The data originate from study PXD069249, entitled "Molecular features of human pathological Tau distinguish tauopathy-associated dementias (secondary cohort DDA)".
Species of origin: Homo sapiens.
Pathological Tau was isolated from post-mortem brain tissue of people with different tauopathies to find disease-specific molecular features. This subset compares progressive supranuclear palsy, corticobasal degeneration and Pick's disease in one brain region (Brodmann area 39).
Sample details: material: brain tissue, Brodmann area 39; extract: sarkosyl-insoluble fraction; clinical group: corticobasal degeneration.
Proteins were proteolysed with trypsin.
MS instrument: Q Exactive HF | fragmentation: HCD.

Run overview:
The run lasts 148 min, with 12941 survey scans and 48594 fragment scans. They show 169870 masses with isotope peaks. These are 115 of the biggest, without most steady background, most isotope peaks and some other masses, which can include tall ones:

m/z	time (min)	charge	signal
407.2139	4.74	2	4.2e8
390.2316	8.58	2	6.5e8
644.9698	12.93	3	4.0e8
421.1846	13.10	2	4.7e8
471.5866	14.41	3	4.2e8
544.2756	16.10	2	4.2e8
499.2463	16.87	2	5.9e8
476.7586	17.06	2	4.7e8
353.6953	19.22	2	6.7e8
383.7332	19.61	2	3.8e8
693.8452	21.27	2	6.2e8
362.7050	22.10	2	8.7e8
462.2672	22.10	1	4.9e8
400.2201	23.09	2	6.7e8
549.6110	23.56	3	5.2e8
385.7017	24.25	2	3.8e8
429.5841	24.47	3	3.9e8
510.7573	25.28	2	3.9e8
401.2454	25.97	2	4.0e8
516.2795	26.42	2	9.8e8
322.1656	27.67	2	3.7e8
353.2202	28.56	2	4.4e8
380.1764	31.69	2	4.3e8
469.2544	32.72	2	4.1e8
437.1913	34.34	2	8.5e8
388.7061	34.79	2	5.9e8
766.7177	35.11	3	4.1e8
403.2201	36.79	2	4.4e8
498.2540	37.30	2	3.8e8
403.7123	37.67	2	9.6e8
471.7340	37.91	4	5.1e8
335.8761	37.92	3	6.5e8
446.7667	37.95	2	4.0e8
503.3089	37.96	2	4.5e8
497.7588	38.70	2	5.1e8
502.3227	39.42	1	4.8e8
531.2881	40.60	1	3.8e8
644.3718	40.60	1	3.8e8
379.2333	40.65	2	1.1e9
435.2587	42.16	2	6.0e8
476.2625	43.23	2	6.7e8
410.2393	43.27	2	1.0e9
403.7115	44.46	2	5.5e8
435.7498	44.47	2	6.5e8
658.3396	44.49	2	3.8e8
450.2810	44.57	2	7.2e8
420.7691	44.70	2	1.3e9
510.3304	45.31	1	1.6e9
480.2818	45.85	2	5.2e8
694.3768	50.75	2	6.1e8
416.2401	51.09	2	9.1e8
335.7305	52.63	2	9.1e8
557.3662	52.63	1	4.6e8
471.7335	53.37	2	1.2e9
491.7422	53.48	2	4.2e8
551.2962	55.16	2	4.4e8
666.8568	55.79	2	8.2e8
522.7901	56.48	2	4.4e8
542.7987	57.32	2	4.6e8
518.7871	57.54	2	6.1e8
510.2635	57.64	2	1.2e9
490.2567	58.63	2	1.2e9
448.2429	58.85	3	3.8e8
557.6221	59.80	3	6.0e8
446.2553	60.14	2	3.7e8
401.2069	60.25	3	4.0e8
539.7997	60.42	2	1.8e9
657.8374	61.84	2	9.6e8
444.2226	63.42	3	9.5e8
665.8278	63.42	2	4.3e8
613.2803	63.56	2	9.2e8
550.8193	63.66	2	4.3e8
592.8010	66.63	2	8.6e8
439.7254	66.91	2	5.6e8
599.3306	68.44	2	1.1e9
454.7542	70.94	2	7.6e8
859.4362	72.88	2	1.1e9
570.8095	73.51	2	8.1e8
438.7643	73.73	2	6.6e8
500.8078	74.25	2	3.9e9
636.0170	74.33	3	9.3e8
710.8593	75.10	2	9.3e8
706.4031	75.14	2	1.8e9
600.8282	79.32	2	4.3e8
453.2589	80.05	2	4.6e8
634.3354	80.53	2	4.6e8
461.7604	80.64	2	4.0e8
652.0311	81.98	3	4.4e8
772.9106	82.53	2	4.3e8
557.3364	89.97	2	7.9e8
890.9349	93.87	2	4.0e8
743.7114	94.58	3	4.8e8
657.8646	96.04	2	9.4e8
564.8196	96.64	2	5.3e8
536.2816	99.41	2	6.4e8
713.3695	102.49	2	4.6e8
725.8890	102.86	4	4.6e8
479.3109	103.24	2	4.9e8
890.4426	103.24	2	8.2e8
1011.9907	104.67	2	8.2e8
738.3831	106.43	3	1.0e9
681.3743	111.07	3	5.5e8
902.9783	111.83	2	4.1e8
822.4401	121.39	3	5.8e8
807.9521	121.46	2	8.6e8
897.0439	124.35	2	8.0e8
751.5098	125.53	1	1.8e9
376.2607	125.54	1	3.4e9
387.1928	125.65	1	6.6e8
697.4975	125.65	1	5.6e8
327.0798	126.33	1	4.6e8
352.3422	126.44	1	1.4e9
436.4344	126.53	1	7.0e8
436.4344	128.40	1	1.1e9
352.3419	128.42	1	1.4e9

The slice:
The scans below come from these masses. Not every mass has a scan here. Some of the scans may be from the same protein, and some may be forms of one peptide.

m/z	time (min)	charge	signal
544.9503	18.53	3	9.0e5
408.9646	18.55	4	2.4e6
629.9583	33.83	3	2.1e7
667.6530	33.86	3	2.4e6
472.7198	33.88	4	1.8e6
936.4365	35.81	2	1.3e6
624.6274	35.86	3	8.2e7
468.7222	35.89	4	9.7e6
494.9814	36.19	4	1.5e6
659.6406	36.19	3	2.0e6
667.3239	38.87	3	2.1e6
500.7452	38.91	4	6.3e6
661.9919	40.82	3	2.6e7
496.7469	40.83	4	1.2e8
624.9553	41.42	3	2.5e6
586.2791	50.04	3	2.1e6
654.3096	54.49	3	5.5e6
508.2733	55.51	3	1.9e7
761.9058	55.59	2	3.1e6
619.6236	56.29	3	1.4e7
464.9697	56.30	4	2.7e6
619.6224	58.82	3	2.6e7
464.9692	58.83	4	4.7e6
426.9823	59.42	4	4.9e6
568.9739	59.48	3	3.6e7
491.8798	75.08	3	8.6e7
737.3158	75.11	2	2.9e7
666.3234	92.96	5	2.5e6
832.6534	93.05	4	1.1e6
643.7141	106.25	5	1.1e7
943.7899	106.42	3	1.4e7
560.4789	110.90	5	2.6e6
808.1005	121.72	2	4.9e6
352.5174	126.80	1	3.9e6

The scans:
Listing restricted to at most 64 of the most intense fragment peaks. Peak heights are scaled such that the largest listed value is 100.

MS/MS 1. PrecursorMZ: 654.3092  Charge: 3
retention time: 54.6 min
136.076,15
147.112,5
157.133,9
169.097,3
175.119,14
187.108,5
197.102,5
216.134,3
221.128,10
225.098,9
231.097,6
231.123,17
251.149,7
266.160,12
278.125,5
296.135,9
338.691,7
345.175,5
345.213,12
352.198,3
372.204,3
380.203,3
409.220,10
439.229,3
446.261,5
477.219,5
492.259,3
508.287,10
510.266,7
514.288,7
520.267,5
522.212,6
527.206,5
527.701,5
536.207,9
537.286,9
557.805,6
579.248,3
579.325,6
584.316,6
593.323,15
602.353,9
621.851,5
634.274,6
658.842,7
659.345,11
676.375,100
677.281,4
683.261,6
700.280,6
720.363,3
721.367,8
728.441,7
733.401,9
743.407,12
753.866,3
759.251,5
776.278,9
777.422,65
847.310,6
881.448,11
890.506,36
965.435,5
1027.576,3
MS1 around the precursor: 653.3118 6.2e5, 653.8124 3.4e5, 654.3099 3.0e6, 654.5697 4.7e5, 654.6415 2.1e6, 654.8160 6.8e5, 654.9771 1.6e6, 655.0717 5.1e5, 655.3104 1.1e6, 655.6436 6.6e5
Ion assignments: 175.119 (y1); 409.220 (y3); 508.287 (y4); 579.325 (y5); 676.375 (y6); 338.691 (y6²⁺); 777.422 (y7); 890.506 (y8); 1027.576 (y9); 514.288 (y9²⁺); 557.805 (y10²⁺); 593.323 (y11²⁺); 658.842 (y12²⁺); 266.160 (b2); 380.203 (b3); 776.278 (b6); 847.310 (b7); 536.207 (b9²⁺); 659.345 (y6-NH3); 584.316 (y11-H2O²⁺); 477.219 (b4-NH3); 759.251 (b6-NH3); 527.206 (b9-H2O²⁺); 527.701 (b9-NH3²⁺); 634.274 (b11-H2O²⁺); 169.097 (PA internal); 197.102 (SH-CO internal); 225.098 (SH internal); 251.149 (HL internal); 278.125 (ASH-H2O internal); 296.135 (ASH internal); 352.198 (HLT internal); 439.229 (SHLT internal); 136.076 (imm(Y))
Match: KHNNC[Trioxidation]MASHLTPAVYAR (probable, 90%)

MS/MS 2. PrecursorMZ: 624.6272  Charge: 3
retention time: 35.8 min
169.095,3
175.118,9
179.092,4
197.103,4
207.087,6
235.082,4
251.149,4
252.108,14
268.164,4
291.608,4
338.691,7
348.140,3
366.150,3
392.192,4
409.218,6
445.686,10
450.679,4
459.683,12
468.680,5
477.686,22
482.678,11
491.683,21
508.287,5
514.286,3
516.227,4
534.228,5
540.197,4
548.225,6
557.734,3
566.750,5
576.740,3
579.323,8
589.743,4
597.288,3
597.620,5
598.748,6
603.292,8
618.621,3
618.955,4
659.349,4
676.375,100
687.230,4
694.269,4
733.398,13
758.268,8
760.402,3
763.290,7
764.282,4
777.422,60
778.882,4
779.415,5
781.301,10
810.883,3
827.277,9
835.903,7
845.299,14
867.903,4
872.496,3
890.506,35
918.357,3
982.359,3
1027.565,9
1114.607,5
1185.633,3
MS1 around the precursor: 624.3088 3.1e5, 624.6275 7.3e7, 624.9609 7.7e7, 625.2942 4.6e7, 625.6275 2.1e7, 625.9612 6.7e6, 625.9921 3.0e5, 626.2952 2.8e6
Against scan 1, this peptide measures about 89.05 Da lighter. The peaks in common include that scan's y4, y5, y6, y6²⁺, y7, y8, y9 and y9²⁺. Moved by the same mass, divided by the ion's charge: scan 1's b6 to 687.230 (b5 here), b7 to 758.268 (b6 here), b9²⁺ to 491.683 (b8²⁺ here).
Ion assignments: 175.118 (y1); 409.218 (y3); 508.287 (y4); 579.323 (y5); 676.375 (y6); 338.691 (y6²⁺); 777.422 (y7); 890.506 (y8); 1027.565 (y9); 514.286 (y9²⁺); 1185.633 (y11); 810.883 (y14²⁺); 867.903 (y15²⁺); 252.108 (b2); 366.150 (b3); 540.197 (b4); 687.230 (b5); 758.268 (b6); 845.299 (b7); 982.359 (b8); 491.683 (b8²⁺); 548.225 (b9²⁺); 598.748 (b10²⁺); 392.192 (y3-NH3); 659.349 (y6-NH3); 760.402 (y7-NH3); 872.496 (y8-H2O); 778.882 (y14-CH4SO²⁺); 835.903 (y15-CH4SO²⁺); 235.082 (b2-NH3); 348.140 (b3-H2O); 694.269 (b6-CH4SO); 781.301 (b7-CH4SO); 918.357 (b8-CH4SO); 482.678 (b8-H2O²⁺); 589.743 (b10-H2O²⁺); 603.292 (precursor-CH4SO³⁺); 618.621 (precursor-H2O³⁺); 618.955 (precursor-NH3³⁺); 169.095 (PA internal); 251.149 (HL internal); 268.164 (PAV internal)
Match: HNNC[Propionamide]M[Oxidation]ASHLTPAVYAR (secure, 99%)

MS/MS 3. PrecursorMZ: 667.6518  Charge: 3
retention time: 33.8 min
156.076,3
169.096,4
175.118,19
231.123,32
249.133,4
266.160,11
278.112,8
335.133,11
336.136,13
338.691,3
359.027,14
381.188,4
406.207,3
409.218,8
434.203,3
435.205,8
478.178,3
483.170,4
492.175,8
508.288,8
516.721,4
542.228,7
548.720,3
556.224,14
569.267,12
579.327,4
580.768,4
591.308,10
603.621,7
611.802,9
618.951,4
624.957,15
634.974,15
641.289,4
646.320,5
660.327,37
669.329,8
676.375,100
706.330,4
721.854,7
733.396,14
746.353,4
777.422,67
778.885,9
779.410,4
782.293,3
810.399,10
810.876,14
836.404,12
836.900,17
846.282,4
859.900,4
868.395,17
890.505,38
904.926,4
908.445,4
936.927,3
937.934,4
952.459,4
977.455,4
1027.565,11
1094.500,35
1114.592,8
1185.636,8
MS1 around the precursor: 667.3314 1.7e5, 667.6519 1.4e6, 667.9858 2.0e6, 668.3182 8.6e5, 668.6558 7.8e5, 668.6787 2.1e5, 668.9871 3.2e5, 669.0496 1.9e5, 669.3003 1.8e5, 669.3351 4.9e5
Relative to scan 2, this peptide measures about 129.07 Da heavier. Recurring here: scan 2's y5, y6, y6²⁺, y7, y8, y9, y11 and y14²⁺. Moved by the same mass, divided by the ion's charge: scan 2's b2 to 381.188 (b3 here), b8²⁺ to 556.224 (b9²⁺ here).
Ion assignments: 175.118 (y1); 409.218 (y3); 508.288 (y4); 579.327 (y5); 676.375 (y6); 338.691 (y6²⁺); 777.422 (y7); 890.505 (y8); 1027.565 (y9); 1114.592 (y10); 1185.636 (y11); 810.876 (y14²⁺); 868.395 (y15²⁺); 936.927 (y16²⁺); 624.957 (y16³⁺); 266.160 (b2); 381.188 (b3); 556.224 (b9²⁺); 778.885 (y14-CH4SO²⁺); 904.926 (y16-CH4SO²⁺); 249.133 (b2-NH3); 646.320 (precursor-CH4SO³⁺); 169.096 (PA internal)
Match: KHN[Deamidated]NC[Propionamide]M[Oxidation]ASHLTPAVYAR (secure, 98%)

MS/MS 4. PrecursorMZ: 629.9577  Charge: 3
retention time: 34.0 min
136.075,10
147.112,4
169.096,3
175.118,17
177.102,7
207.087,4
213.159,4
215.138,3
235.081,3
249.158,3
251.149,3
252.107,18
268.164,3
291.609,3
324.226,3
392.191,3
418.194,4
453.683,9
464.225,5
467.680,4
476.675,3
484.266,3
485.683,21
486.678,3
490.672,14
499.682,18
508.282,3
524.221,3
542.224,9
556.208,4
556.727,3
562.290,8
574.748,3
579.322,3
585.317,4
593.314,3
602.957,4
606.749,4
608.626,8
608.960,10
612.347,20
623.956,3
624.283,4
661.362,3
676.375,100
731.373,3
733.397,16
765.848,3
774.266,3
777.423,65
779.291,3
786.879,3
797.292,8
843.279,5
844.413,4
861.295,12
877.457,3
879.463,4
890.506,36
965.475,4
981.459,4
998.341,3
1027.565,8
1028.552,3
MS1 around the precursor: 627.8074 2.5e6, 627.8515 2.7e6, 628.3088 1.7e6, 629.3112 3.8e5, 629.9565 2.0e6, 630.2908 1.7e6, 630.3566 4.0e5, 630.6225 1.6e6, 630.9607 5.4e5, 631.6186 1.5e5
Relative to scan 2, this peptide measures about 15.99 Da heavier. Shared peaks include scan 2's b2, y1, y4, y5, y6, y7, y8 and y9. Shifted by that mass, divided by the ion's charge: scan 2's b6 to 774.266, b7 to 861.295, b8 to 998.341, b8²⁺ to 499.682, b10²⁺ to 606.749.
Ion assignments: 175.118 (y1); 508.282 (y4); 579.322 (y5); 676.375 (y6); 777.423 (y7); 890.506 (y8); 1027.565 (y9); 593.314 (y11²⁺); 252.107 (b2); 774.266 (b6); 861.295 (b7); 998.341 (b8); 499.682 (b8²⁺); 606.749 (b10²⁺); 392.191 (y3-NH3); 562.290 (y5-NH3); 235.081 (b2-NH3); 843.279 (b7-H2O); 490.672 (b8-H2O²⁺); 623.956 (precursor-H2O³⁺); 624.283 (precursor-NH3³⁺); 169.096 (PA internal); 215.138 (LT internal); 251.149 (HL internal); 268.164 (PAV internal); 136.075 (imm(Y))
Match: HNNC[Propionamide]M[Dioxidation]ASHLTPAVYAR (probable, 90%)

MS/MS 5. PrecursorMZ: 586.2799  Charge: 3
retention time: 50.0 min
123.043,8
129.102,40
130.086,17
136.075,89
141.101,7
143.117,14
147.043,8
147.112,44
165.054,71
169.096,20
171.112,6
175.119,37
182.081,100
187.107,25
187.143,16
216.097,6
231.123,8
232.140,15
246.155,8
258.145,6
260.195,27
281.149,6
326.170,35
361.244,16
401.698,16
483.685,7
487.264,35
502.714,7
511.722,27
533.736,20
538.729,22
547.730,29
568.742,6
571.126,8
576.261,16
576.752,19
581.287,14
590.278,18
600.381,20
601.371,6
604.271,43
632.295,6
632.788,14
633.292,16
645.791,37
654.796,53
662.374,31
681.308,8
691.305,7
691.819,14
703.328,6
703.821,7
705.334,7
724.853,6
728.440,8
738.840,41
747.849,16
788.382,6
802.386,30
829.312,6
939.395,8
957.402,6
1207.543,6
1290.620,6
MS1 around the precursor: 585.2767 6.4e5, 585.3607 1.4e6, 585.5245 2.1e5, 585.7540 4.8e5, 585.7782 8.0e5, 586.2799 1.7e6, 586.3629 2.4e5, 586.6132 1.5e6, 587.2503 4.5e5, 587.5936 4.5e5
Ion assignments: 182.081 (y1); 281.149 (y2); 632.295 (y11²⁺); 957.402 (b8); 547.730 (b9²⁺); 1207.543 (b10); 604.271 (b10²⁺); 654.796 (b11²⁺); 703.328 (b12²⁺); 738.840 (b13²⁺); 788.382 (b14²⁺); 939.395 (b8-H2O); 538.729 (b9-H2O²⁺); 645.791 (b11-H2O²⁺); 136.075 (imm(Y))
Match: KHNNC[Propionamide]MASHLTPAVY (secure, 99%)

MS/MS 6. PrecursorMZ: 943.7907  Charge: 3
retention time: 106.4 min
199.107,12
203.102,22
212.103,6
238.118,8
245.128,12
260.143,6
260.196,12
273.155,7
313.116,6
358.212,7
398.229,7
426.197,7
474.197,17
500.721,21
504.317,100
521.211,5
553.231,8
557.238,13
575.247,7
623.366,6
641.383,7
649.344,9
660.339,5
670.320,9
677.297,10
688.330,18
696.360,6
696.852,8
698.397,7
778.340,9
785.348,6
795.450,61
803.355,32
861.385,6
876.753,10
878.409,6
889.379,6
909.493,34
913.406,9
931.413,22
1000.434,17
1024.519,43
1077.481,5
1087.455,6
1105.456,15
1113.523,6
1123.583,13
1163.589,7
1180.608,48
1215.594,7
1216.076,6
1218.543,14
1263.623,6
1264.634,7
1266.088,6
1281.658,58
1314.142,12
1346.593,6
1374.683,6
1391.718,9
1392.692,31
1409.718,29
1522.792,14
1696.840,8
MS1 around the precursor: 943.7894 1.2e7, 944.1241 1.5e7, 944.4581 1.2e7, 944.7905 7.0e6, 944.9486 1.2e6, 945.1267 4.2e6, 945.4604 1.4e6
Ion assignments: 260.196 (y2); 504.317 (y4); 698.397 (y6); 795.450 (y7); 398.229 (y7²⁺); 909.493 (y8); 1024.519 (y9); 1123.583 (y10); 1180.608 (y11); 1281.658 (y12); 1409.718 (y13); 1522.792 (y14); 1696.840 (y15); 203.102 (b2); 1163.589 (y11-NH3); 1264.634 (y12-NH3); 1392.692 (y13-NH3); 696.360 (y13-H2O²⁺); 696.852 (y13-NH3²⁺); 199.107 (TP internal); 212.103 (NP internal); 245.128 (PF internal); 358.212 (PFI internal); 426.197 (VDNP internal); 474.197 (PTGW[Dioxidation] internal); 575.247 (PTGW[Dioxidation]T internal); 649.344 (PGHPFI internal); 688.330 (PTGW[Dioxidation]TL internal)
Match: TTPTGW[Dioxidation]TLDQC[Propionamide]IQTGVDNPGHPFIK (favoured, 80%)

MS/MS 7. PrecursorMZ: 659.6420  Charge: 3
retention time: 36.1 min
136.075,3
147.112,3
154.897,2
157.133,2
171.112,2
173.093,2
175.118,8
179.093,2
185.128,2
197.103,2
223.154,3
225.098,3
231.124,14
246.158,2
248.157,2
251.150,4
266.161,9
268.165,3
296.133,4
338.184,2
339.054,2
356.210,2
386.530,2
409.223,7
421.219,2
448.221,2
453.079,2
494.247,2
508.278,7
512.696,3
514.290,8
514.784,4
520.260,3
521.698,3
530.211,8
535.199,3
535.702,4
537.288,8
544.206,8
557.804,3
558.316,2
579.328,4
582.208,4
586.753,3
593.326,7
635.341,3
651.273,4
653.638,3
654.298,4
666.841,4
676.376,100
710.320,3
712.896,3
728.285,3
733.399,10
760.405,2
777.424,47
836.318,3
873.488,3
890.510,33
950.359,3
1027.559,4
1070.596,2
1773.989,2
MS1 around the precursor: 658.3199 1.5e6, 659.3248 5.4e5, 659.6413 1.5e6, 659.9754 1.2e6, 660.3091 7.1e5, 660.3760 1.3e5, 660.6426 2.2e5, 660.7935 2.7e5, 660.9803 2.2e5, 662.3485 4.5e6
Relative to scan 1, this peptide measures about 16.00 Da heavier. Shared peaks include scan 1's y5, y6, y7, y8, y9, y9²⁺, y10²⁺ and y11²⁺. Moved by the same mass, divided by the ion's charge: that scan's b9²⁺ to 544.206, y12²⁺ to 666.841.
Ion assignments: 175.118 (y1); 246.158 (y2); 409.223 (y3); 508.278 (y4); 579.328 (y5); 676.376 (y6); 777.424 (y7); 890.510 (y8); 1027.559 (y9); 514.290 (y9²⁺); 557.804 (y10²⁺); 593.326 (y11²⁺); 666.841 (y12²⁺); 266.161 (b2); 494.247 (b4); 950.359 (b8); 544.206 (b9²⁺); 651.273 (b11²⁺); 760.405 (y7-NH3); 873.488 (y8-NH3); 535.199 (b9-H2O²⁺); 535.702 (b9-NH3²⁺); 653.638 (precursor-H2O³⁺); 171.112 (AV internal); 197.103 (SH-CO internal); 223.154 (HL-CO internal); 225.098 (SH internal); 251.150 (HL internal); 268.165 (PAV internal); 296.133 (ASH internal); 338.184 (SHL internal); 136.075 (imm(Y))
Match: KHNNC[Trioxidation]M[Oxidation]ASHLTPAVYAR (probable, 90%)

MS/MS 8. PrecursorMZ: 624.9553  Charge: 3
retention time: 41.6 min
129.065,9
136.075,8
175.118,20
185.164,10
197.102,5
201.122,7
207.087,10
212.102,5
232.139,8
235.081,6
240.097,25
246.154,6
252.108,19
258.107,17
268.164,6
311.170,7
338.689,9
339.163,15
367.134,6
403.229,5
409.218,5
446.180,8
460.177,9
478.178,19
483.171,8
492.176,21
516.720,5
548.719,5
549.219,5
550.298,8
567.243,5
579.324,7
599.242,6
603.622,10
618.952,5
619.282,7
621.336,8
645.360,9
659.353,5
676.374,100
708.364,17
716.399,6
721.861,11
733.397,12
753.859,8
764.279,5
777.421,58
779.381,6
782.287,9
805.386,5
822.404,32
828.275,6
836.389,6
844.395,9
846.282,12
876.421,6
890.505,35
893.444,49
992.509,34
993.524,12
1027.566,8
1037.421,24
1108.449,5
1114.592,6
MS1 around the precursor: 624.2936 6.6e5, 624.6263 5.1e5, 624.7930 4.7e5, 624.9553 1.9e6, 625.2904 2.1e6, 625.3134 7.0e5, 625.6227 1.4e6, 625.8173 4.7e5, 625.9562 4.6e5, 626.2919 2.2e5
Compared with scan 2, this peptide measures about 0.98 Da heavier. Recurring here: that scan's y1, y3, y5, y6, y6²⁺, y7, y8 and y9. Shifted by that mass, divided by the ion's charge: scan 2's b3 to 367.134, b7 to 846.282, b8²⁺ to 492.176, b9²⁺ to 548.719, b10²⁺ to 599.242.
Ion assignments: 175.118 (y1); 246.154 (y2); 409.218 (y3); 579.324 (y5); 676.374 (y6); 338.689 (y6²⁺); 777.421 (y7); 890.505 (y8); 1027.566 (y9); 1114.592 (y10); 753.859 (y13²⁺); 252.108 (b2); 367.134 (b3); 846.282 (b7); 492.176 (b8²⁺); 548.719 (b9²⁺); 599.242 (b10²⁺); 659.353 (y6-NH3); 721.861 (y13-CH4SO²⁺); 235.081 (b2-NH3); 782.287 (b7-CH4SO); 828.275 (b7-H2O); 483.171 (b8-H2O²⁺); 603.622 (precursor-CH4SO³⁺); 618.952 (precursor-H2O³⁺); 619.282 (precursor-NH3³⁺); 268.164 (PAV internal); 136.075 (imm(Y)); 549.219 (b9²⁺+i)
Match: HNN[Deamidated]C[Propionamide]M[Oxidation]ASHLTPAVYAR (secure, 98%)

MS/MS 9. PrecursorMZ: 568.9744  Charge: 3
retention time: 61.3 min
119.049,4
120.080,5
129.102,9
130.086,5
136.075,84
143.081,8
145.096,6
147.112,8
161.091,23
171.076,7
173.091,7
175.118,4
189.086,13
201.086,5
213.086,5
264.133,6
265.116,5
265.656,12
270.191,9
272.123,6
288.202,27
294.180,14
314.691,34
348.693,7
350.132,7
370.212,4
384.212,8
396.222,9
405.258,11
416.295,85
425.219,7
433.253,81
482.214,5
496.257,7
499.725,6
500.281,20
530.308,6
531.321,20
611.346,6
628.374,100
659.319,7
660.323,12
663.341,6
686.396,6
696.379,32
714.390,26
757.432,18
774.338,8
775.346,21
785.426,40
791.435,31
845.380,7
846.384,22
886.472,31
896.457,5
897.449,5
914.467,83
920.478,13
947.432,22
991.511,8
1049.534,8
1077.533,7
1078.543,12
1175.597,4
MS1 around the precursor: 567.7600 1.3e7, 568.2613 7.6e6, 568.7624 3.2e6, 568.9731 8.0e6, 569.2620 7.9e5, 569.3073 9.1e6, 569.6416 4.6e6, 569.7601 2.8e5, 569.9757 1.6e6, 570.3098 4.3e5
Ion assignments: 147.112 (y1); 416.295 (y3); 531.321 (y4); 628.374 (y5); 314.691 (y5²⁺); 791.435 (y6); 396.222 (y6²⁺); 920.478 (y7); 991.511 (y8); 496.257 (y8²⁺); 1078.543 (y9); 1175.597 (y10); 270.191 (b2); 433.253 (b3); 530.308 (b4); 265.656 (b4²⁺); 714.390 (b6); 785.426 (b7); 914.467 (b8); 1077.533 (b9); 129.102 (y1-H2O); 130.086 (y1-NH3); 611.346 (y5-NH3); 696.379 (b6-H2O); 348.693 (b6-H2O²⁺); 384.212 (b7-H2O²⁺); 896.457 (b8-H2O); 897.449 (b8-NH3); 405.258 (a3); 686.396 (a6); 757.432 (a7); 886.472 (a8); 1049.534 (a9); 173.091 (AE-CO internal); 201.086 (AE internal); 213.086 (PD internal); 136.075 (imm(Y))
Match: RLYPPSAEYPDLRK (secure, 99%)

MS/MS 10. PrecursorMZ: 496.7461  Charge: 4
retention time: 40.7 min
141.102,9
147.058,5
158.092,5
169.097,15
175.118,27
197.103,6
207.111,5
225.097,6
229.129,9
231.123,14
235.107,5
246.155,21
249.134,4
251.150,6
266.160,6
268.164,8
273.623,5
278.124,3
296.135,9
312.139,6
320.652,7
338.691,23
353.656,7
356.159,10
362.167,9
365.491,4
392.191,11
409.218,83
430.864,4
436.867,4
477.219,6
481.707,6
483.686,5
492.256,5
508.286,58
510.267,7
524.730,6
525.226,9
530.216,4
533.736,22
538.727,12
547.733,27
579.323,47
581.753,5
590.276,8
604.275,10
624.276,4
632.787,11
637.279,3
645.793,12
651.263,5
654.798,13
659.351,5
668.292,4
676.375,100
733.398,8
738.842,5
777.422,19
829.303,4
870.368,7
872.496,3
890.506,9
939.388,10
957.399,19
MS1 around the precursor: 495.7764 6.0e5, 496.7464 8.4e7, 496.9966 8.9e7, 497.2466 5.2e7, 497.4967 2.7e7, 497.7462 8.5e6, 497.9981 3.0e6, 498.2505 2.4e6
Relative to scan 1, the neutral mass is about 23.05 Da heavier. Shared peaks include scan 1's y1, y3, y4, y5, y6, y6²⁺, y7 and y8. Shifted by that mass, divided by the ion's charge: scan 1's b7 to 870.368, b9²⁺ to 547.733.
Ion assignments: 175.118 (y1); 246.155 (y2); 409.218 (y3); 508.286 (y4); 579.323 (y5); 676.375 (y6); 338.691 (y6²⁺); 777.422 (y7); 890.506 (y8); 266.160 (b2); 668.292 (b5); 870.368 (b7); 957.399 (b8); 547.733 (b9²⁺); 365.491 (b9³⁺); 604.275 (b10²⁺); 654.798 (b11²⁺); 436.867 (b11³⁺); 738.842 (b13²⁺); 158.092 (y1-NH3); 229.129 (y2-NH3); 392.191 (y3-NH3); 659.351 (y6-NH3); 872.496 (y8-H2O); 249.134 (b2-NH3); 477.219 (b4-NH3); 651.263 (b5-NH3); 939.388 (b8-H2O); 538.727 (b9-H2O²⁺); 645.793 (b11-H2O²⁺); 141.102 (PA-CO internal); 169.097 (PA internal); 197.103 (SH-CO internal); 207.111 (YA-CO internal); 225.097 (SH internal); 235.107 (YA internal); 251.150 (HL internal); 268.164 (PAV internal); 278.124 (ASH-H2O internal); 296.135 (ASH internal)
Match: KHNNC[Propionamide]MASHLTPAVYAR (secure, 99%)

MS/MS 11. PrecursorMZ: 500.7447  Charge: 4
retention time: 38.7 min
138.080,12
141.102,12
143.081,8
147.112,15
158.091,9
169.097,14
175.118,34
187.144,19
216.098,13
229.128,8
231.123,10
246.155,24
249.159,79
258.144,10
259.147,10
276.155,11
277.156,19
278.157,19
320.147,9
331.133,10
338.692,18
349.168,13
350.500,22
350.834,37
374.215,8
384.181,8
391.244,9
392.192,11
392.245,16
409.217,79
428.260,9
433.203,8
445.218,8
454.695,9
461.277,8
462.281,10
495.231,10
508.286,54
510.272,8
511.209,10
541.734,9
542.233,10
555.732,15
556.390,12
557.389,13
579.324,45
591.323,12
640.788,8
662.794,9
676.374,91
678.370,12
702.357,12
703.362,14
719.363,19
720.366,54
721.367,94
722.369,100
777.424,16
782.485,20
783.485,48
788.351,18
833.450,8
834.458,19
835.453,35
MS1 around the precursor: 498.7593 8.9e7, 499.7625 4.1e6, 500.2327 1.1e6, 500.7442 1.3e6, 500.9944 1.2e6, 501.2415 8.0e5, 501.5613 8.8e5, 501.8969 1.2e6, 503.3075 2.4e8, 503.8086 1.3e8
Relative to scan 3, the neutral mass is about 0.98 Da lighter. The peaks in common include scan 3's y1, y3, y4, y5, y6, y6²⁺ and y7. Moved by the same mass, divided by the ion's charge: that scan's b9²⁺ to 555.732.
Ion assignments: 175.118 (y1); 246.155 (y2); 409.217 (y3); 508.286 (y4); 579.324 (y5); 676.374 (y6); 338.692 (y6²⁺); 777.424 (y7); 555.732 (b9²⁺); 662.794 (b11²⁺); 158.091 (y1-NH3); 229.128 (y2-NH3); 392.192 (y3-NH3)
Match: KHNNC[Propionamide]M[Oxidation]ASHLTPAVYAR (secure, 99%)

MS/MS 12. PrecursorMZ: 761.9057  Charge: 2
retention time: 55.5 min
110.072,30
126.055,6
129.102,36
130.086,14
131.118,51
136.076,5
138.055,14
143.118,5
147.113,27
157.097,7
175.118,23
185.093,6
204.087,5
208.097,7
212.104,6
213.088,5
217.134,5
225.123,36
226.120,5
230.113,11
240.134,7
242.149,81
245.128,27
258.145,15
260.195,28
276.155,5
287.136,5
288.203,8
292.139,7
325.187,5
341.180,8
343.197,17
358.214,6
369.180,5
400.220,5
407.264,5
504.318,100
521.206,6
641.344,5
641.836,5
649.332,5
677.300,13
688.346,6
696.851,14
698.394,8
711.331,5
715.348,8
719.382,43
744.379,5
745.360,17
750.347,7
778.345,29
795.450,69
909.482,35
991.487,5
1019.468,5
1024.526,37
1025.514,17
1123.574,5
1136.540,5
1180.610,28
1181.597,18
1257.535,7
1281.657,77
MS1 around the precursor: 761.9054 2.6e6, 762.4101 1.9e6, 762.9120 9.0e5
Ion assignments: 147.113 (y1); 260.195 (y2); 407.264 (y3); 504.318 (y4); 698.394 (y6); 795.450 (y7); 909.482 (y8); 1024.526 (y9); 1123.574 (y10); 1180.610 (y11); 1281.657 (y12); 242.149 (b2); 343.197 (b3); 400.220 (b4); 129.102 (y1-H2O); 130.086 (y1-NH3); 696.851 (y13-NH3²⁺); 225.123 (b2-NH3); 325.187 (b3-H2O); 711.331 (b7-NH3); 157.097 (GV internal); 212.104 (NP internal); 217.134 (PF-CO internal); 230.113 (QT internal); 240.134 (TGV-H2O internal); 245.128 (PF internal); 258.145 (TGV internal); 287.136 (QTG internal); 292.139 (PGH internal); 358.214 (PFI internal); 110.072 (imm(H))
Match: IQTGVDNPGHPFIK (secure, 99%)

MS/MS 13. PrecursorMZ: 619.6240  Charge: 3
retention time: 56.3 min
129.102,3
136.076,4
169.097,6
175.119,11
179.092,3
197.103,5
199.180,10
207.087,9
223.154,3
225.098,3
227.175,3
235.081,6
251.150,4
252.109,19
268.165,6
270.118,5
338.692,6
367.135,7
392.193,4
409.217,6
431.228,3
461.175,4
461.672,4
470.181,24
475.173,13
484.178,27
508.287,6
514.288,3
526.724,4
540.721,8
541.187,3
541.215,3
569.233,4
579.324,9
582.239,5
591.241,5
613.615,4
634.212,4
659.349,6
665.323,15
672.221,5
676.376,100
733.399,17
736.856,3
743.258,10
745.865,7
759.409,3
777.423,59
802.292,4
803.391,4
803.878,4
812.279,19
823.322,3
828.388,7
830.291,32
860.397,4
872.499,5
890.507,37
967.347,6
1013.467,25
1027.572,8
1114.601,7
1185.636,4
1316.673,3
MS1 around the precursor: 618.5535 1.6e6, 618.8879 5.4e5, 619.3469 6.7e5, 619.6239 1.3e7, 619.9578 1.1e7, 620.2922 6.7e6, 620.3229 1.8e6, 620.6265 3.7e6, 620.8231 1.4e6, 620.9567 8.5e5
Compared with scan 8, this peptide measures about 15.99 Da lighter. The peaks in common include scan 8's y3, y5, y6, y6²⁺, y7, y8, y9 and y10. Moved by the same mass, divided by the ion's charge: scan 8's b7 to 830.291, b8²⁺ to 484.178, b9²⁺ to 540.721, b10²⁺ to 591.241, y13²⁺ to 745.865.
Ion assignments: 175.119 (y1); 409.217 (y3); 508.287 (y4); 579.324 (y5); 676.376 (y6); 338.692 (y6²⁺); 777.423 (y7); 890.507 (y8); 1027.572 (y9); 514.288 (y9²⁺); 1114.601 (y10); 1185.636 (y11); 1316.673 (y12); 745.865 (y13²⁺); 860.397 (y15²⁺); 252.109 (b2); 367.135 (b3); 541.187 (b4); 672.221 (b5); 743.258 (b6); 830.291 (b7); 967.347 (b8); 484.178 (b8²⁺); 540.721 (b9²⁺); 591.241 (b10²⁺); 392.193 (y3-NH3); 659.349 (y6-NH3); 759.409 (y7-H2O); 872.499 (y8-H2O); 736.856 (y13-H2O²⁺); 235.081 (b2-NH3); 812.279 (b7-H2O); 475.173 (b8-H2O²⁺); 582.239 (b10-H2O²⁺); 802.292 (a7); 613.615 (precursor-H2O³⁺); 169.097 (PA internal); 197.103 (SH-CO internal); 207.087 (SH-H2O internal); 223.154 (HL-CO internal); 225.098 (SH internal); 251.150 (HL internal); 268.165 (PAV internal); 431.228 (PAVY internal); 136.076 (imm(Y))
Match: HNN[Deamidated]C[Propionamide]MASHLTPAVYAR (secure, 99%)

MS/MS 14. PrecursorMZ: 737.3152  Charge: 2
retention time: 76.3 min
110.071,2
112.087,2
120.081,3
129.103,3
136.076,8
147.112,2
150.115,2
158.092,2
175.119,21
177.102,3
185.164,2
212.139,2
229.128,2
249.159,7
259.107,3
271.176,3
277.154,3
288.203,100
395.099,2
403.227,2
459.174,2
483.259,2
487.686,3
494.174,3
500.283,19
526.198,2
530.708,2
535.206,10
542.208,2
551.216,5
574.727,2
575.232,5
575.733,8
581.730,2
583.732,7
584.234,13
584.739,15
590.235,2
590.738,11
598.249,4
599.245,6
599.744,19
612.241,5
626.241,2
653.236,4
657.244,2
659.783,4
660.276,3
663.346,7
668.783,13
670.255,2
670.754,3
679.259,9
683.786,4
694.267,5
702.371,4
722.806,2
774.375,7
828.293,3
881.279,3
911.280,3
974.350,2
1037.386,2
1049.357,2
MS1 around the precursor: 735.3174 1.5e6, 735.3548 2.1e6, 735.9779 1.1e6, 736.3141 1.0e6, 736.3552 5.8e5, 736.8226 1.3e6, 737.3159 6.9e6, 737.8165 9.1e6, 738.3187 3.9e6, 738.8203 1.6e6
Ion assignments: 175.119 (y1); 288.203 (y2); 403.227 (y3); 500.283 (y4); 663.346 (y5); 599.245 (y10²⁺); 277.154 (b2); 974.350 (b8); 158.092 (y1-NH3); 271.176 (y2-NH3); 483.259 (y4-NH3); 590.235 (y10-H2O²⁺); 249.159 (a2); 112.087 (imm(R-NH3)); 136.076 (imm(Y))
Match: LYPPSAEYPDLR plus an iron(III) ion in place of three protons (+52.911 Da), site not determined (probable, 90%)

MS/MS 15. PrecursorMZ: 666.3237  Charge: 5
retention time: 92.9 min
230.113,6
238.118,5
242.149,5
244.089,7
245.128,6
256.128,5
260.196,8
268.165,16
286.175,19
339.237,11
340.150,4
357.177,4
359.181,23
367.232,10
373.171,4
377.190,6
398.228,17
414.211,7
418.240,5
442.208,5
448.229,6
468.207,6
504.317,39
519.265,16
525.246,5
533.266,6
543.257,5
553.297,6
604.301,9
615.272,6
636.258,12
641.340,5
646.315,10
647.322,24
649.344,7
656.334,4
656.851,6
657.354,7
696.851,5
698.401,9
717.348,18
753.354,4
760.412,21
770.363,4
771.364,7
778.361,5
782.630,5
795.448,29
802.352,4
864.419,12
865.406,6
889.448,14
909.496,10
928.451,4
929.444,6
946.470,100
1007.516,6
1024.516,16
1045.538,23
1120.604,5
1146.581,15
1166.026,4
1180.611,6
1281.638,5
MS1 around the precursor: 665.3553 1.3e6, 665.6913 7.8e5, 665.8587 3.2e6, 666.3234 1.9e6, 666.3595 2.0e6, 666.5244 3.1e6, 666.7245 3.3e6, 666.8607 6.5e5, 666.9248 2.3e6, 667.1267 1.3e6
Compared with scan 12, this peptide measures about 1804.79 Da heavier. Shared peaks include that scan's y2, y4, y6, y7, y8, y9, y11 and y12.
Ion assignments: 260.196 (y2); 504.317 (y4); 698.401 (y6); 795.448 (y7); 398.228 (y7²⁺); 909.496 (y8); 1024.516 (y9); 1180.611 (y11); 1281.638 (y12); 641.340 (y12²⁺); 647.322 (y17³⁺); 553.297 (y10-H2O²⁺); 696.851 (y13-NH3²⁺); 615.272 (b5-NH3); 238.118 (PTG-H2O internal); 256.128 (PTG internal); 357.177 (LDQ internal); 373.171 (TGVD internal); 442.208 (PTGW internal); 543.257 (PTGWT internal); 649.344 (PGHPFI internal); 656.334 (PTGWTL internal)
Match: LC[Propionamide]DKTTPTGWTLDQC[Propionamide]IQTGVDNPGHPFIK (probable, 90%)

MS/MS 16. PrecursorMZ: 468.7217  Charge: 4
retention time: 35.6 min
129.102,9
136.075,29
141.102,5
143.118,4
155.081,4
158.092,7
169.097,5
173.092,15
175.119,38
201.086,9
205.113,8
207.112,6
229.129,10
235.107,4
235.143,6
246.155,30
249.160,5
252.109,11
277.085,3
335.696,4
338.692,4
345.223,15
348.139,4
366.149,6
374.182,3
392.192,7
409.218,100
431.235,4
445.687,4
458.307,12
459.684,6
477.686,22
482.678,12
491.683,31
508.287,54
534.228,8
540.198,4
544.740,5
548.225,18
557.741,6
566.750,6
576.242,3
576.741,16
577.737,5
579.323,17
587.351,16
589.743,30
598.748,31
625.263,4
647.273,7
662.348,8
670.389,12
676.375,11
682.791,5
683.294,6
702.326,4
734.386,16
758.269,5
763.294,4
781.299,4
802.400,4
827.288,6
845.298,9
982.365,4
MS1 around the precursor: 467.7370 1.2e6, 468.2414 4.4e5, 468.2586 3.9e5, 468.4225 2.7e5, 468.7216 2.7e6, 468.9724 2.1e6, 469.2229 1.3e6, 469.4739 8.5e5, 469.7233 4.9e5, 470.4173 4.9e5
Same neutral mass as scan 2, at another charge and at about the same time. Recurring here: scan 2's b9²⁺, b10²⁺, y1, y3, y4, y5, y6 and y6²⁺.
Ion assignments: 175.119 (y1); 246.155 (y2); 409.218 (y3); 205.113 (y3²⁺); 508.287 (y4); 579.323 (y5); 676.375 (y6); 338.692 (y6²⁺); 252.109 (b2); 366.149 (b3); 540.198 (b4); 758.269 (b6); 845.298 (b7); 982.365 (b8); 491.683 (b8²⁺); 548.225 (b9²⁺); 598.748 (b10²⁺); 647.273 (b11²⁺); 682.791 (b12²⁺); 158.092 (y1-NH3); 229.129 (y2-NH3); 392.192 (y3-NH3); 348.139 (b3-H2O); 781.299 (b7-CH4SO); 827.288 (b7-H2O); 482.678 (b8-H2O²⁺); 589.743 (b10-H2O²⁺); 141.102 (PA-CO internal); 169.097 (PA internal); 207.112 (YA-CO internal); 235.107 (YA internal); 136.075 (imm(Y)); 683.294 (b12²⁺+i)
Match: HNNC[Propionamide]M[Oxidation]ASHLTPAVYAR (secure, 99%)

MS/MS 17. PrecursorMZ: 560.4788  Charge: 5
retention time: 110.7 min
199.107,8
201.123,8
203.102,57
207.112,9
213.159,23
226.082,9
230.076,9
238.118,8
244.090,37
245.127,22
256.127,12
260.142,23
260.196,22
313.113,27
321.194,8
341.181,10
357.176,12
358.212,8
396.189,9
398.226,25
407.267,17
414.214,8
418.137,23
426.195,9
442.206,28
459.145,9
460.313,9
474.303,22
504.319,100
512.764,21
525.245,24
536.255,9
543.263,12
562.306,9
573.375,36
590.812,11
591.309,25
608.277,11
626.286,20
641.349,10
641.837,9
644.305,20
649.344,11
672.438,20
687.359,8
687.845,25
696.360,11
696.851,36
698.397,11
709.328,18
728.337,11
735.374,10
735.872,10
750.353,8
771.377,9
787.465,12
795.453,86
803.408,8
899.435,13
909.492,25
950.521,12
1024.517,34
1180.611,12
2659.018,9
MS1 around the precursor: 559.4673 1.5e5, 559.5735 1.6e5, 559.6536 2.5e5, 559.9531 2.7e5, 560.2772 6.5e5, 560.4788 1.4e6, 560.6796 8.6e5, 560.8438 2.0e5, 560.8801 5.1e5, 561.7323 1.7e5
Ion assignments: 260.196 (y2); 407.267 (y3); 504.319 (y4); 321.194 (y5²⁺); 698.397 (y6); 795.453 (y7); 398.226 (y7²⁺); 909.492 (y8); 1024.517 (y9); 512.764 (y9²⁺); 562.306 (y10²⁺); 1180.611 (y11); 590.812 (y11²⁺); 899.435 (y24³⁺); 203.102 (b2); 644.305 (b6); 696.360 (y13-H2O²⁺); 696.851 (y13-NH3²⁺); 626.286 (b6-H2O); 199.107 (TP internal); 230.076 (DN internal); 238.118 (PTG-H2O internal); 244.090 (DQ internal); 245.127 (PF internal); 256.127 (PTG internal); 357.176 (LDQ internal); 358.212 (PFI internal); 418.137 (DQC[Propionamide] internal); 426.195 (VDNP internal); 442.206 (PTGW internal); 649.344 (PGHPFI internal); 591.309 (y11²⁺+i)
Match: TTPTGWTLDQC[Propionamide]IQTGVDNPGHPFIK isolated at M+1 (secure, 98%)

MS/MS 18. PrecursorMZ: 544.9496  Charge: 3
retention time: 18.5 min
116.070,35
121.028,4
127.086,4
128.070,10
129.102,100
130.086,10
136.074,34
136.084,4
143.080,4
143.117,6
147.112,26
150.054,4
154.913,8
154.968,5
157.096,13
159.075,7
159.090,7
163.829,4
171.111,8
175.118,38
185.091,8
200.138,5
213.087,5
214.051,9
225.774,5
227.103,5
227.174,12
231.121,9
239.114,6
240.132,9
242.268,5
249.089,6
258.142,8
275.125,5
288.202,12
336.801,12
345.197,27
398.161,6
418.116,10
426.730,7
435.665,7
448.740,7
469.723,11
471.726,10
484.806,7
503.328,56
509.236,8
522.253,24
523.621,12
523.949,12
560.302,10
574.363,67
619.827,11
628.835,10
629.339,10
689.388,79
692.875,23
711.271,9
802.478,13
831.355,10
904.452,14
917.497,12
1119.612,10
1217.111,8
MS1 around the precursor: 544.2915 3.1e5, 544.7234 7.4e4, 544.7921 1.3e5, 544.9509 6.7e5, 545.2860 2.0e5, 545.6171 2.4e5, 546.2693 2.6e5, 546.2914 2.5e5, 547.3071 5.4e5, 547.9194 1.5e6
Ion assignments: 175.118 (y1); 288.202 (y2); 503.328 (y4); 574.363 (y5); 689.388 (y6); 345.197 (y6²⁺); 802.478 (y7); 917.497 (y8); 560.302 (y10²⁺); 628.835 (y11²⁺); 692.875 (y12²⁺); 249.089 (b2); 831.355 (b7); 200.138 (y3-NH3²⁺); 619.827 (y11-H2O²⁺); 185.091 (b2-CH4SO); 159.075 (AS internal); 239.114 (HT internal); 629.339 (y11²⁺+i)
Match: TM[Oxidation]KHTTDLDASKIR (secure, 99%)

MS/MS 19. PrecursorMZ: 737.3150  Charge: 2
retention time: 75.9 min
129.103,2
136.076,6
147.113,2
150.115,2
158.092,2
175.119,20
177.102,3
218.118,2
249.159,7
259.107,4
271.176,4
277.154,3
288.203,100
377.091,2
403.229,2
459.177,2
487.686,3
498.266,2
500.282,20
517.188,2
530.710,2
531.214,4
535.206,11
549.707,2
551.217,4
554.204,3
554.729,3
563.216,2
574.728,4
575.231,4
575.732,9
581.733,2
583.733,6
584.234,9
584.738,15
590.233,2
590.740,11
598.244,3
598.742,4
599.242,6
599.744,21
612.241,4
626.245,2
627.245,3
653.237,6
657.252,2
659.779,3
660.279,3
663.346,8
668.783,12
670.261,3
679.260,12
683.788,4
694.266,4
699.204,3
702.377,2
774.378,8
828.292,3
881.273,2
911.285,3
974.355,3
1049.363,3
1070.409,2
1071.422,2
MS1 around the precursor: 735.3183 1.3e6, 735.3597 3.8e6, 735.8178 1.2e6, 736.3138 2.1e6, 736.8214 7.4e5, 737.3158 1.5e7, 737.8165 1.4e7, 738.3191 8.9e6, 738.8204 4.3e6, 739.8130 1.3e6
Same precursor as scan 14 and at about the same time. Recurring here: scan 14's b2, b8, y1, y2, y3, y4, y5 and y10²⁺.
Ion assignments: 175.119 (y1); 288.203 (y2); 403.229 (y3); 500.282 (y4); 663.346 (y5); 599.242 (y10²⁺); 277.154 (b2); 974.355 (b8); 158.092 (y1-NH3); 271.176 (y2-NH3); 590.233 (y10-H2O²⁺); 249.159 (a2); 136.076 (imm(Y))
Match: LYPPSAEYPDLR, carrying an iron(III) ion in place of three protons (+52.911 Da) at an undetermined site (probable, 90%)

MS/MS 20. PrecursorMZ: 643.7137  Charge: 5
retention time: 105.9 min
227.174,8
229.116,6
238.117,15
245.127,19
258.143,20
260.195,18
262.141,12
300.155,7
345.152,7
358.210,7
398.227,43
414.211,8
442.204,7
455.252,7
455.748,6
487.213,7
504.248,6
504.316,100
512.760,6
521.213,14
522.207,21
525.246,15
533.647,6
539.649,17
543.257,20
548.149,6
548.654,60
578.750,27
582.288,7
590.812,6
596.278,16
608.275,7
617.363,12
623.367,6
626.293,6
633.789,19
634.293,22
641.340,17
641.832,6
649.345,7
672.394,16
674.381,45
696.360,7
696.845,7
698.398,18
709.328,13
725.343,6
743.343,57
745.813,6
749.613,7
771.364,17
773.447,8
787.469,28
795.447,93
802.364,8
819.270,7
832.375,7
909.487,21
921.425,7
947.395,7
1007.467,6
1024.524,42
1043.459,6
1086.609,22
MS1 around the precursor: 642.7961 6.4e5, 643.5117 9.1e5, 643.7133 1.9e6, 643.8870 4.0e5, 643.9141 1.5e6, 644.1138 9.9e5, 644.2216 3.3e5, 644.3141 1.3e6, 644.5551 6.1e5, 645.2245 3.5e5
Relative to scan 15, this peptide measures about 113.05 Da lighter. Shared peaks include that scan's y2, y4, y6, y7, y7²⁺, y8, y9 and y12²⁺.
Ion assignments: 260.195 (y2); 504.316 (y4); 698.398 (y6); 795.447 (y7); 398.227 (y7²⁺); 909.487 (y8); 455.252 (y8²⁺); 1024.524 (y9); 512.760 (y9²⁺); 590.812 (y11²⁺); 641.340 (y12²⁺); 504.248 (y9-NH3²⁺); 582.288 (y11-NH3²⁺); 696.360 (y13-H2O²⁺); 696.845 (y13-NH3²⁺); 1043.459 (b9-H2O); 258.143 (TGV internal); 300.155 (TTP internal); 345.152 (TGW internal); 358.210 (PFI internal); 442.204 (PTGW internal); 543.257 (PTGWT internal); 649.345 (PGHPFI internal)
Match: C[Propionamide]DKTTPTGWTLDQC[Propionamide]IQTGVDNPGHPFIK (probable, 90%)

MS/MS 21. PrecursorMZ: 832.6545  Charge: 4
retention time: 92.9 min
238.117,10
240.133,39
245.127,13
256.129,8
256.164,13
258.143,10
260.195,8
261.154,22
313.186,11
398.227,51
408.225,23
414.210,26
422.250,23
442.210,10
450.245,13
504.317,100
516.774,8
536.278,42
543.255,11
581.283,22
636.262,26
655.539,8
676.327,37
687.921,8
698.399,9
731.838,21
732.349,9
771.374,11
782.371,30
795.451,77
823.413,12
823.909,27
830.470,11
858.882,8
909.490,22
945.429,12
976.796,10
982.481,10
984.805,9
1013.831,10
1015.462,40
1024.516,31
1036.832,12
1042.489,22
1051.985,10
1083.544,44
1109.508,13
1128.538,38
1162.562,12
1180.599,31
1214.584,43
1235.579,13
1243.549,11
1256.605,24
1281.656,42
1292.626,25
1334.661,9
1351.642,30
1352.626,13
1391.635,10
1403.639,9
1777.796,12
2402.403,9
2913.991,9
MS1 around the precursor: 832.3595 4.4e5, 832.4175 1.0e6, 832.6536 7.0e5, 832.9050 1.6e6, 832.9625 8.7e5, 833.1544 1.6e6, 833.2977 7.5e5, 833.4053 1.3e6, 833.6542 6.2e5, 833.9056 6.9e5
The same neutral mass as scan 15, at another charge and at about the same time. The peaks in common include scan 15's y4, y6, y7, y7²⁺, y8, y9, y11 and y12.
Ion assignments: 260.195 (y2); 504.317 (y4); 698.399 (y6); 795.451 (y7); 398.227 (y7²⁺); 909.490 (y8); 1024.516 (y9); 1180.599 (y11); 1281.656 (y12); 1015.462 (b17-NH3²⁺); 1403.639 (b25-H2O²⁺); 238.117 (PTG-H2O internal); 240.133 (TGV-H2O internal); 256.129 (PTG internal); 258.143 (TGV internal); 442.210 (PTGW internal); 543.255 (PTGWT internal)
Match: LC[Propionamide]DKTTPTGWTLDQC[Propionamide]IQTGVDNPGHPFIK (probable, 90%)

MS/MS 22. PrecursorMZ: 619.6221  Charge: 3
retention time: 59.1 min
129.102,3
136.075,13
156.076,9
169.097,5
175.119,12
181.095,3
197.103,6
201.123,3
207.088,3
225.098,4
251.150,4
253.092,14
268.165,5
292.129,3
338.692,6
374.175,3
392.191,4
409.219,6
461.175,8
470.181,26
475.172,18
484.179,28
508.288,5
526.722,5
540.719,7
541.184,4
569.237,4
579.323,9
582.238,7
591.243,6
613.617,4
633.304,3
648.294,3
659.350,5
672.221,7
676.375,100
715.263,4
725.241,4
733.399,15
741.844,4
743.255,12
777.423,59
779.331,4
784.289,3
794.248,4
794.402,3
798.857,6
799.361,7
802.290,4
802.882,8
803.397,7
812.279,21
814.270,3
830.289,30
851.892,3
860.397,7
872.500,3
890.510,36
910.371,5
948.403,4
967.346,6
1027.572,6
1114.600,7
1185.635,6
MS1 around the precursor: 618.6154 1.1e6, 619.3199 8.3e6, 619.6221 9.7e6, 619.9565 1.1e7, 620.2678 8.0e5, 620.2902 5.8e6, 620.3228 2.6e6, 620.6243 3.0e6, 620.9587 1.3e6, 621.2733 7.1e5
The same precursor as scan 13, but 3 min later. A modification may sit on another residue here, which would move the fragments between the two sites. The peaks in common include that scan's y6, y6²⁺, y7, y8, y9, y10, y11 and y15²⁺.
Ion assignments: 175.119 (y1); 409.219 (y3); 508.288 (y4); 579.323 (y5); 676.375 (y6); 338.692 (y6²⁺); 777.423 (y7); 890.510 (y8); 1027.572 (y9); 1114.600 (y10); 1185.635 (y11); 802.882 (y14²⁺); 860.397 (y15²⁺); 253.092 (b2); 541.184 (b4); 672.221 (b5); 743.255 (b6); 830.289 (b7); 967.346 (b8); 484.179 (b8²⁺); 540.719 (b9²⁺); 591.243 (b10²⁺); 392.191 (y3-NH3); 659.350 (y6-NH3); 872.500 (y8-H2O); 851.892 (y15-NH3²⁺); 725.241 (b6-H2O); 812.279 (b7-H2O); 475.172 (b8-H2O²⁺); 582.238 (b10-H2O²⁺); 225.098 (a2); 715.263 (a6); 802.290 (a7); 613.617 (precursor-H2O³⁺); 169.097 (PA internal); 251.150 (HL internal); 268.165 (PAV internal); 136.075 (imm(Y))
Match: HN[Deamidated]NC[Propionamide]MASHLTPAVYAR (secure, 99%)

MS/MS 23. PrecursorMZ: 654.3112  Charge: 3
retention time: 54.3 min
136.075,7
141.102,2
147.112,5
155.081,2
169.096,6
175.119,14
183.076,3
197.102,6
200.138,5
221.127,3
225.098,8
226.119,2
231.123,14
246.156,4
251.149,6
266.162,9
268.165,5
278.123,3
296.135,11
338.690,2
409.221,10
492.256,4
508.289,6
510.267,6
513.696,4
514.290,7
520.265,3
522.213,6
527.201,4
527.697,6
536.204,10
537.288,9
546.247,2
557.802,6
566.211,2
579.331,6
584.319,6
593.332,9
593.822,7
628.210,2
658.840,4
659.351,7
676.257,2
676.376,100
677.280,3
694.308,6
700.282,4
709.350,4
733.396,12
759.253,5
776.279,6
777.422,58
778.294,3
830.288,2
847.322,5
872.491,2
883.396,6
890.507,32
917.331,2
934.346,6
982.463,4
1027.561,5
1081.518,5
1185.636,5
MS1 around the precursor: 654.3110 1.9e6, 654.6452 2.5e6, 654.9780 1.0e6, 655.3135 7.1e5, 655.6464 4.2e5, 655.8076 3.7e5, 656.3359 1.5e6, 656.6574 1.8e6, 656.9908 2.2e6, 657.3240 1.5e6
The same precursor as scan 1 and at about the same time. Recurring here: scan 1's y6²⁺, y7, y8, y9, y9²⁺, y10²⁺, y11²⁺ and y12²⁺.
Ion assignments: 175.119 (y1); 246.156 (y2); 409.221 (y3); 508.289 (y4); 579.331 (y5); 676.376 (y6); 338.690 (y6²⁺); 777.422 (y7); 890.507 (y8); 1027.561 (y9); 514.290 (y9²⁺); 557.802 (y10²⁺); 1185.636 (y11); 593.332 (y11²⁺); 658.840 (y12²⁺); 266.162 (b2); 776.279 (b6); 847.322 (b7); 934.346 (b8); 536.204 (b9²⁺); 659.351 (y6-NH3); 872.491 (y8-H2O); 584.319 (y11-H2O²⁺); 628.210 (b5-NH3); 759.253 (b6-NH3); 830.288 (b7-NH3); 917.331 (b8-NH3); 527.201 (b9-H2O²⁺); 527.697 (b9-NH3²⁺); 141.102 (PA-CO internal); 169.096 (PA internal); 197.102 (SH-CO internal); 225.098 (SH internal); 251.149 (HL internal); 268.165 (PAV internal); 278.123 (ASH-H2O internal); 296.135 (ASH internal); 136.075 (imm(Y))
Match: KHNNC[Trioxidation]MASHLTPAVYAR (probable, 85%)

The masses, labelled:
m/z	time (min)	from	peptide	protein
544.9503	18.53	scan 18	TM[Oxidation]KHTTDLDASKIR	CKMT1A
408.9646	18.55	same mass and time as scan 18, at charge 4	TM[Oxidation]KHTTDLDASKIR	CKMT1A
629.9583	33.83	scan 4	HNNC[Propionamide]M[Dioxidation]ASHLTPAVYAR	CKMT1A
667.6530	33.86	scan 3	KHN[Deamidated]NC[Propionamide]M[Oxidation]ASHLTPAVYAR	CKMT1A
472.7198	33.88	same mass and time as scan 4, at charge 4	HNNC[Propionamide]M[Dioxidation]ASHLTPAVYAR	CKMT1A
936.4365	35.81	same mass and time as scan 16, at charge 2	HNNC[Propionamide]M[Oxidation]ASHLTPAVYAR	CKMT1A
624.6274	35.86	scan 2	HNNC[Propionamide]M[Oxidation]ASHLTPAVYAR	CKMT1A
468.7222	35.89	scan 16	HNNC[Propionamide]M[Oxidation]ASHLTPAVYAR	CKMT1A
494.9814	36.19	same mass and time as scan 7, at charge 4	KHNNC[Trioxidation]M[Oxidation]ASHLTPAVYAR	CKMT1A
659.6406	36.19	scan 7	KHNNC[Trioxidation]M[Oxidation]ASHLTPAVYAR	CKMT1A
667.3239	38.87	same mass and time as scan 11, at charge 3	KHNNC[Propionamide]M[Oxidation]ASHLTPAVYAR	CKMT1A
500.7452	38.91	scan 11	KHNNC[Propionamide]M[Oxidation]ASHLTPAVYAR	CKMT1A
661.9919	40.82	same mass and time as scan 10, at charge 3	KHNNC[Propionamide]MASHLTPAVYAR	CKMT1A
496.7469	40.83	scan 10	KHNNC[Propionamide]MASHLTPAVYAR	CKMT1A
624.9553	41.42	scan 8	HNN[Deamidated]C[Propionamide]M[Oxidation]ASHLTPAVYAR	CKMT1A
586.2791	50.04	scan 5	KHNNC[Propionamide]MASHLTPAVY	CKMT1A
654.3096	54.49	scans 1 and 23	KHNNC[Trioxidation]MASHLTPAVYAR	CKMT1A
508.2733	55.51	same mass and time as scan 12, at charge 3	IQTGVDNPGHPFIK	CKMT1A (or a close relative)
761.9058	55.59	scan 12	IQTGVDNPGHPFIK	CKMT1A (or a close relative)
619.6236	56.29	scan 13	HNN[Deamidated]C[Propionamide]MASHLTPAVYAR	CKMT1A
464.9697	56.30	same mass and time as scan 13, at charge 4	HNN[Deamidated]C[Propionamide]MASHLTPAVYAR	CKMT1A
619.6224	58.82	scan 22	HN[Deamidated]NC[Propionamide]MASHLTPAVYAR	CKMT1A
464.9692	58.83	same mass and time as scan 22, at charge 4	HN[Deamidated]NC[Propionamide]MASHLTPAVYAR	CKMT1A
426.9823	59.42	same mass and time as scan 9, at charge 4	RLYPPSAEYPDLRK	CKMT1A
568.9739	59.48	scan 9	RLYPPSAEYPDLRK	CKMT1A
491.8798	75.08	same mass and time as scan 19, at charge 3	LYPPSAEYPDLR, carrying an iron(III) ion in place of three protons (+52.911 Da) at an undetermined site	CKMT1A
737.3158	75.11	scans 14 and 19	LYPPSAEYPDLR plus an iron(III) ion in place of three protons (+52.911 Da), site not determined	CKMT1A
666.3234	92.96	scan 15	LC[Propionamide]DKTTPTGWTLDQC[Propionamide]IQTGVDNPGHPFIK	CKMT1A
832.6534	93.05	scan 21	LC[Propionamide]DKTTPTGWTLDQC[Propionamide]IQTGVDNPGHPFIK	CKMT1A
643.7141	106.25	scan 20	C[Propionamide]DKTTPTGWTLDQC[Propionamide]IQTGVDNPGHPFIK	CKMT1A
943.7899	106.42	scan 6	TTPTGW[Dioxidation]TLDQC[Propionamide]IQTGVDNPGHPFIK (uncertain)	CKMT1A, if the peptide is right
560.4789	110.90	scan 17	TTPTGWTLDQC[Propionamide]IQTGVDNPGHPFIK isolated at M+1	CKMT1A
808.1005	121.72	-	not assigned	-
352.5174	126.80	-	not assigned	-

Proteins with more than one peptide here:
- Scans 1, 2, 3, 4, 5, 7, 8, 9, 10, 11, 12, 13, 14, 15, 16, 17, 18, 19, 20, 21, 22 and 23: 10 peptides of Creatine kinase U-type, mitochondrial (CKMT1A, P12532). These scans cover residues 45-103 and 137-150 of its 417 residues. 1 of the peptides could also come from a close relative. Scan 6 may belong here too.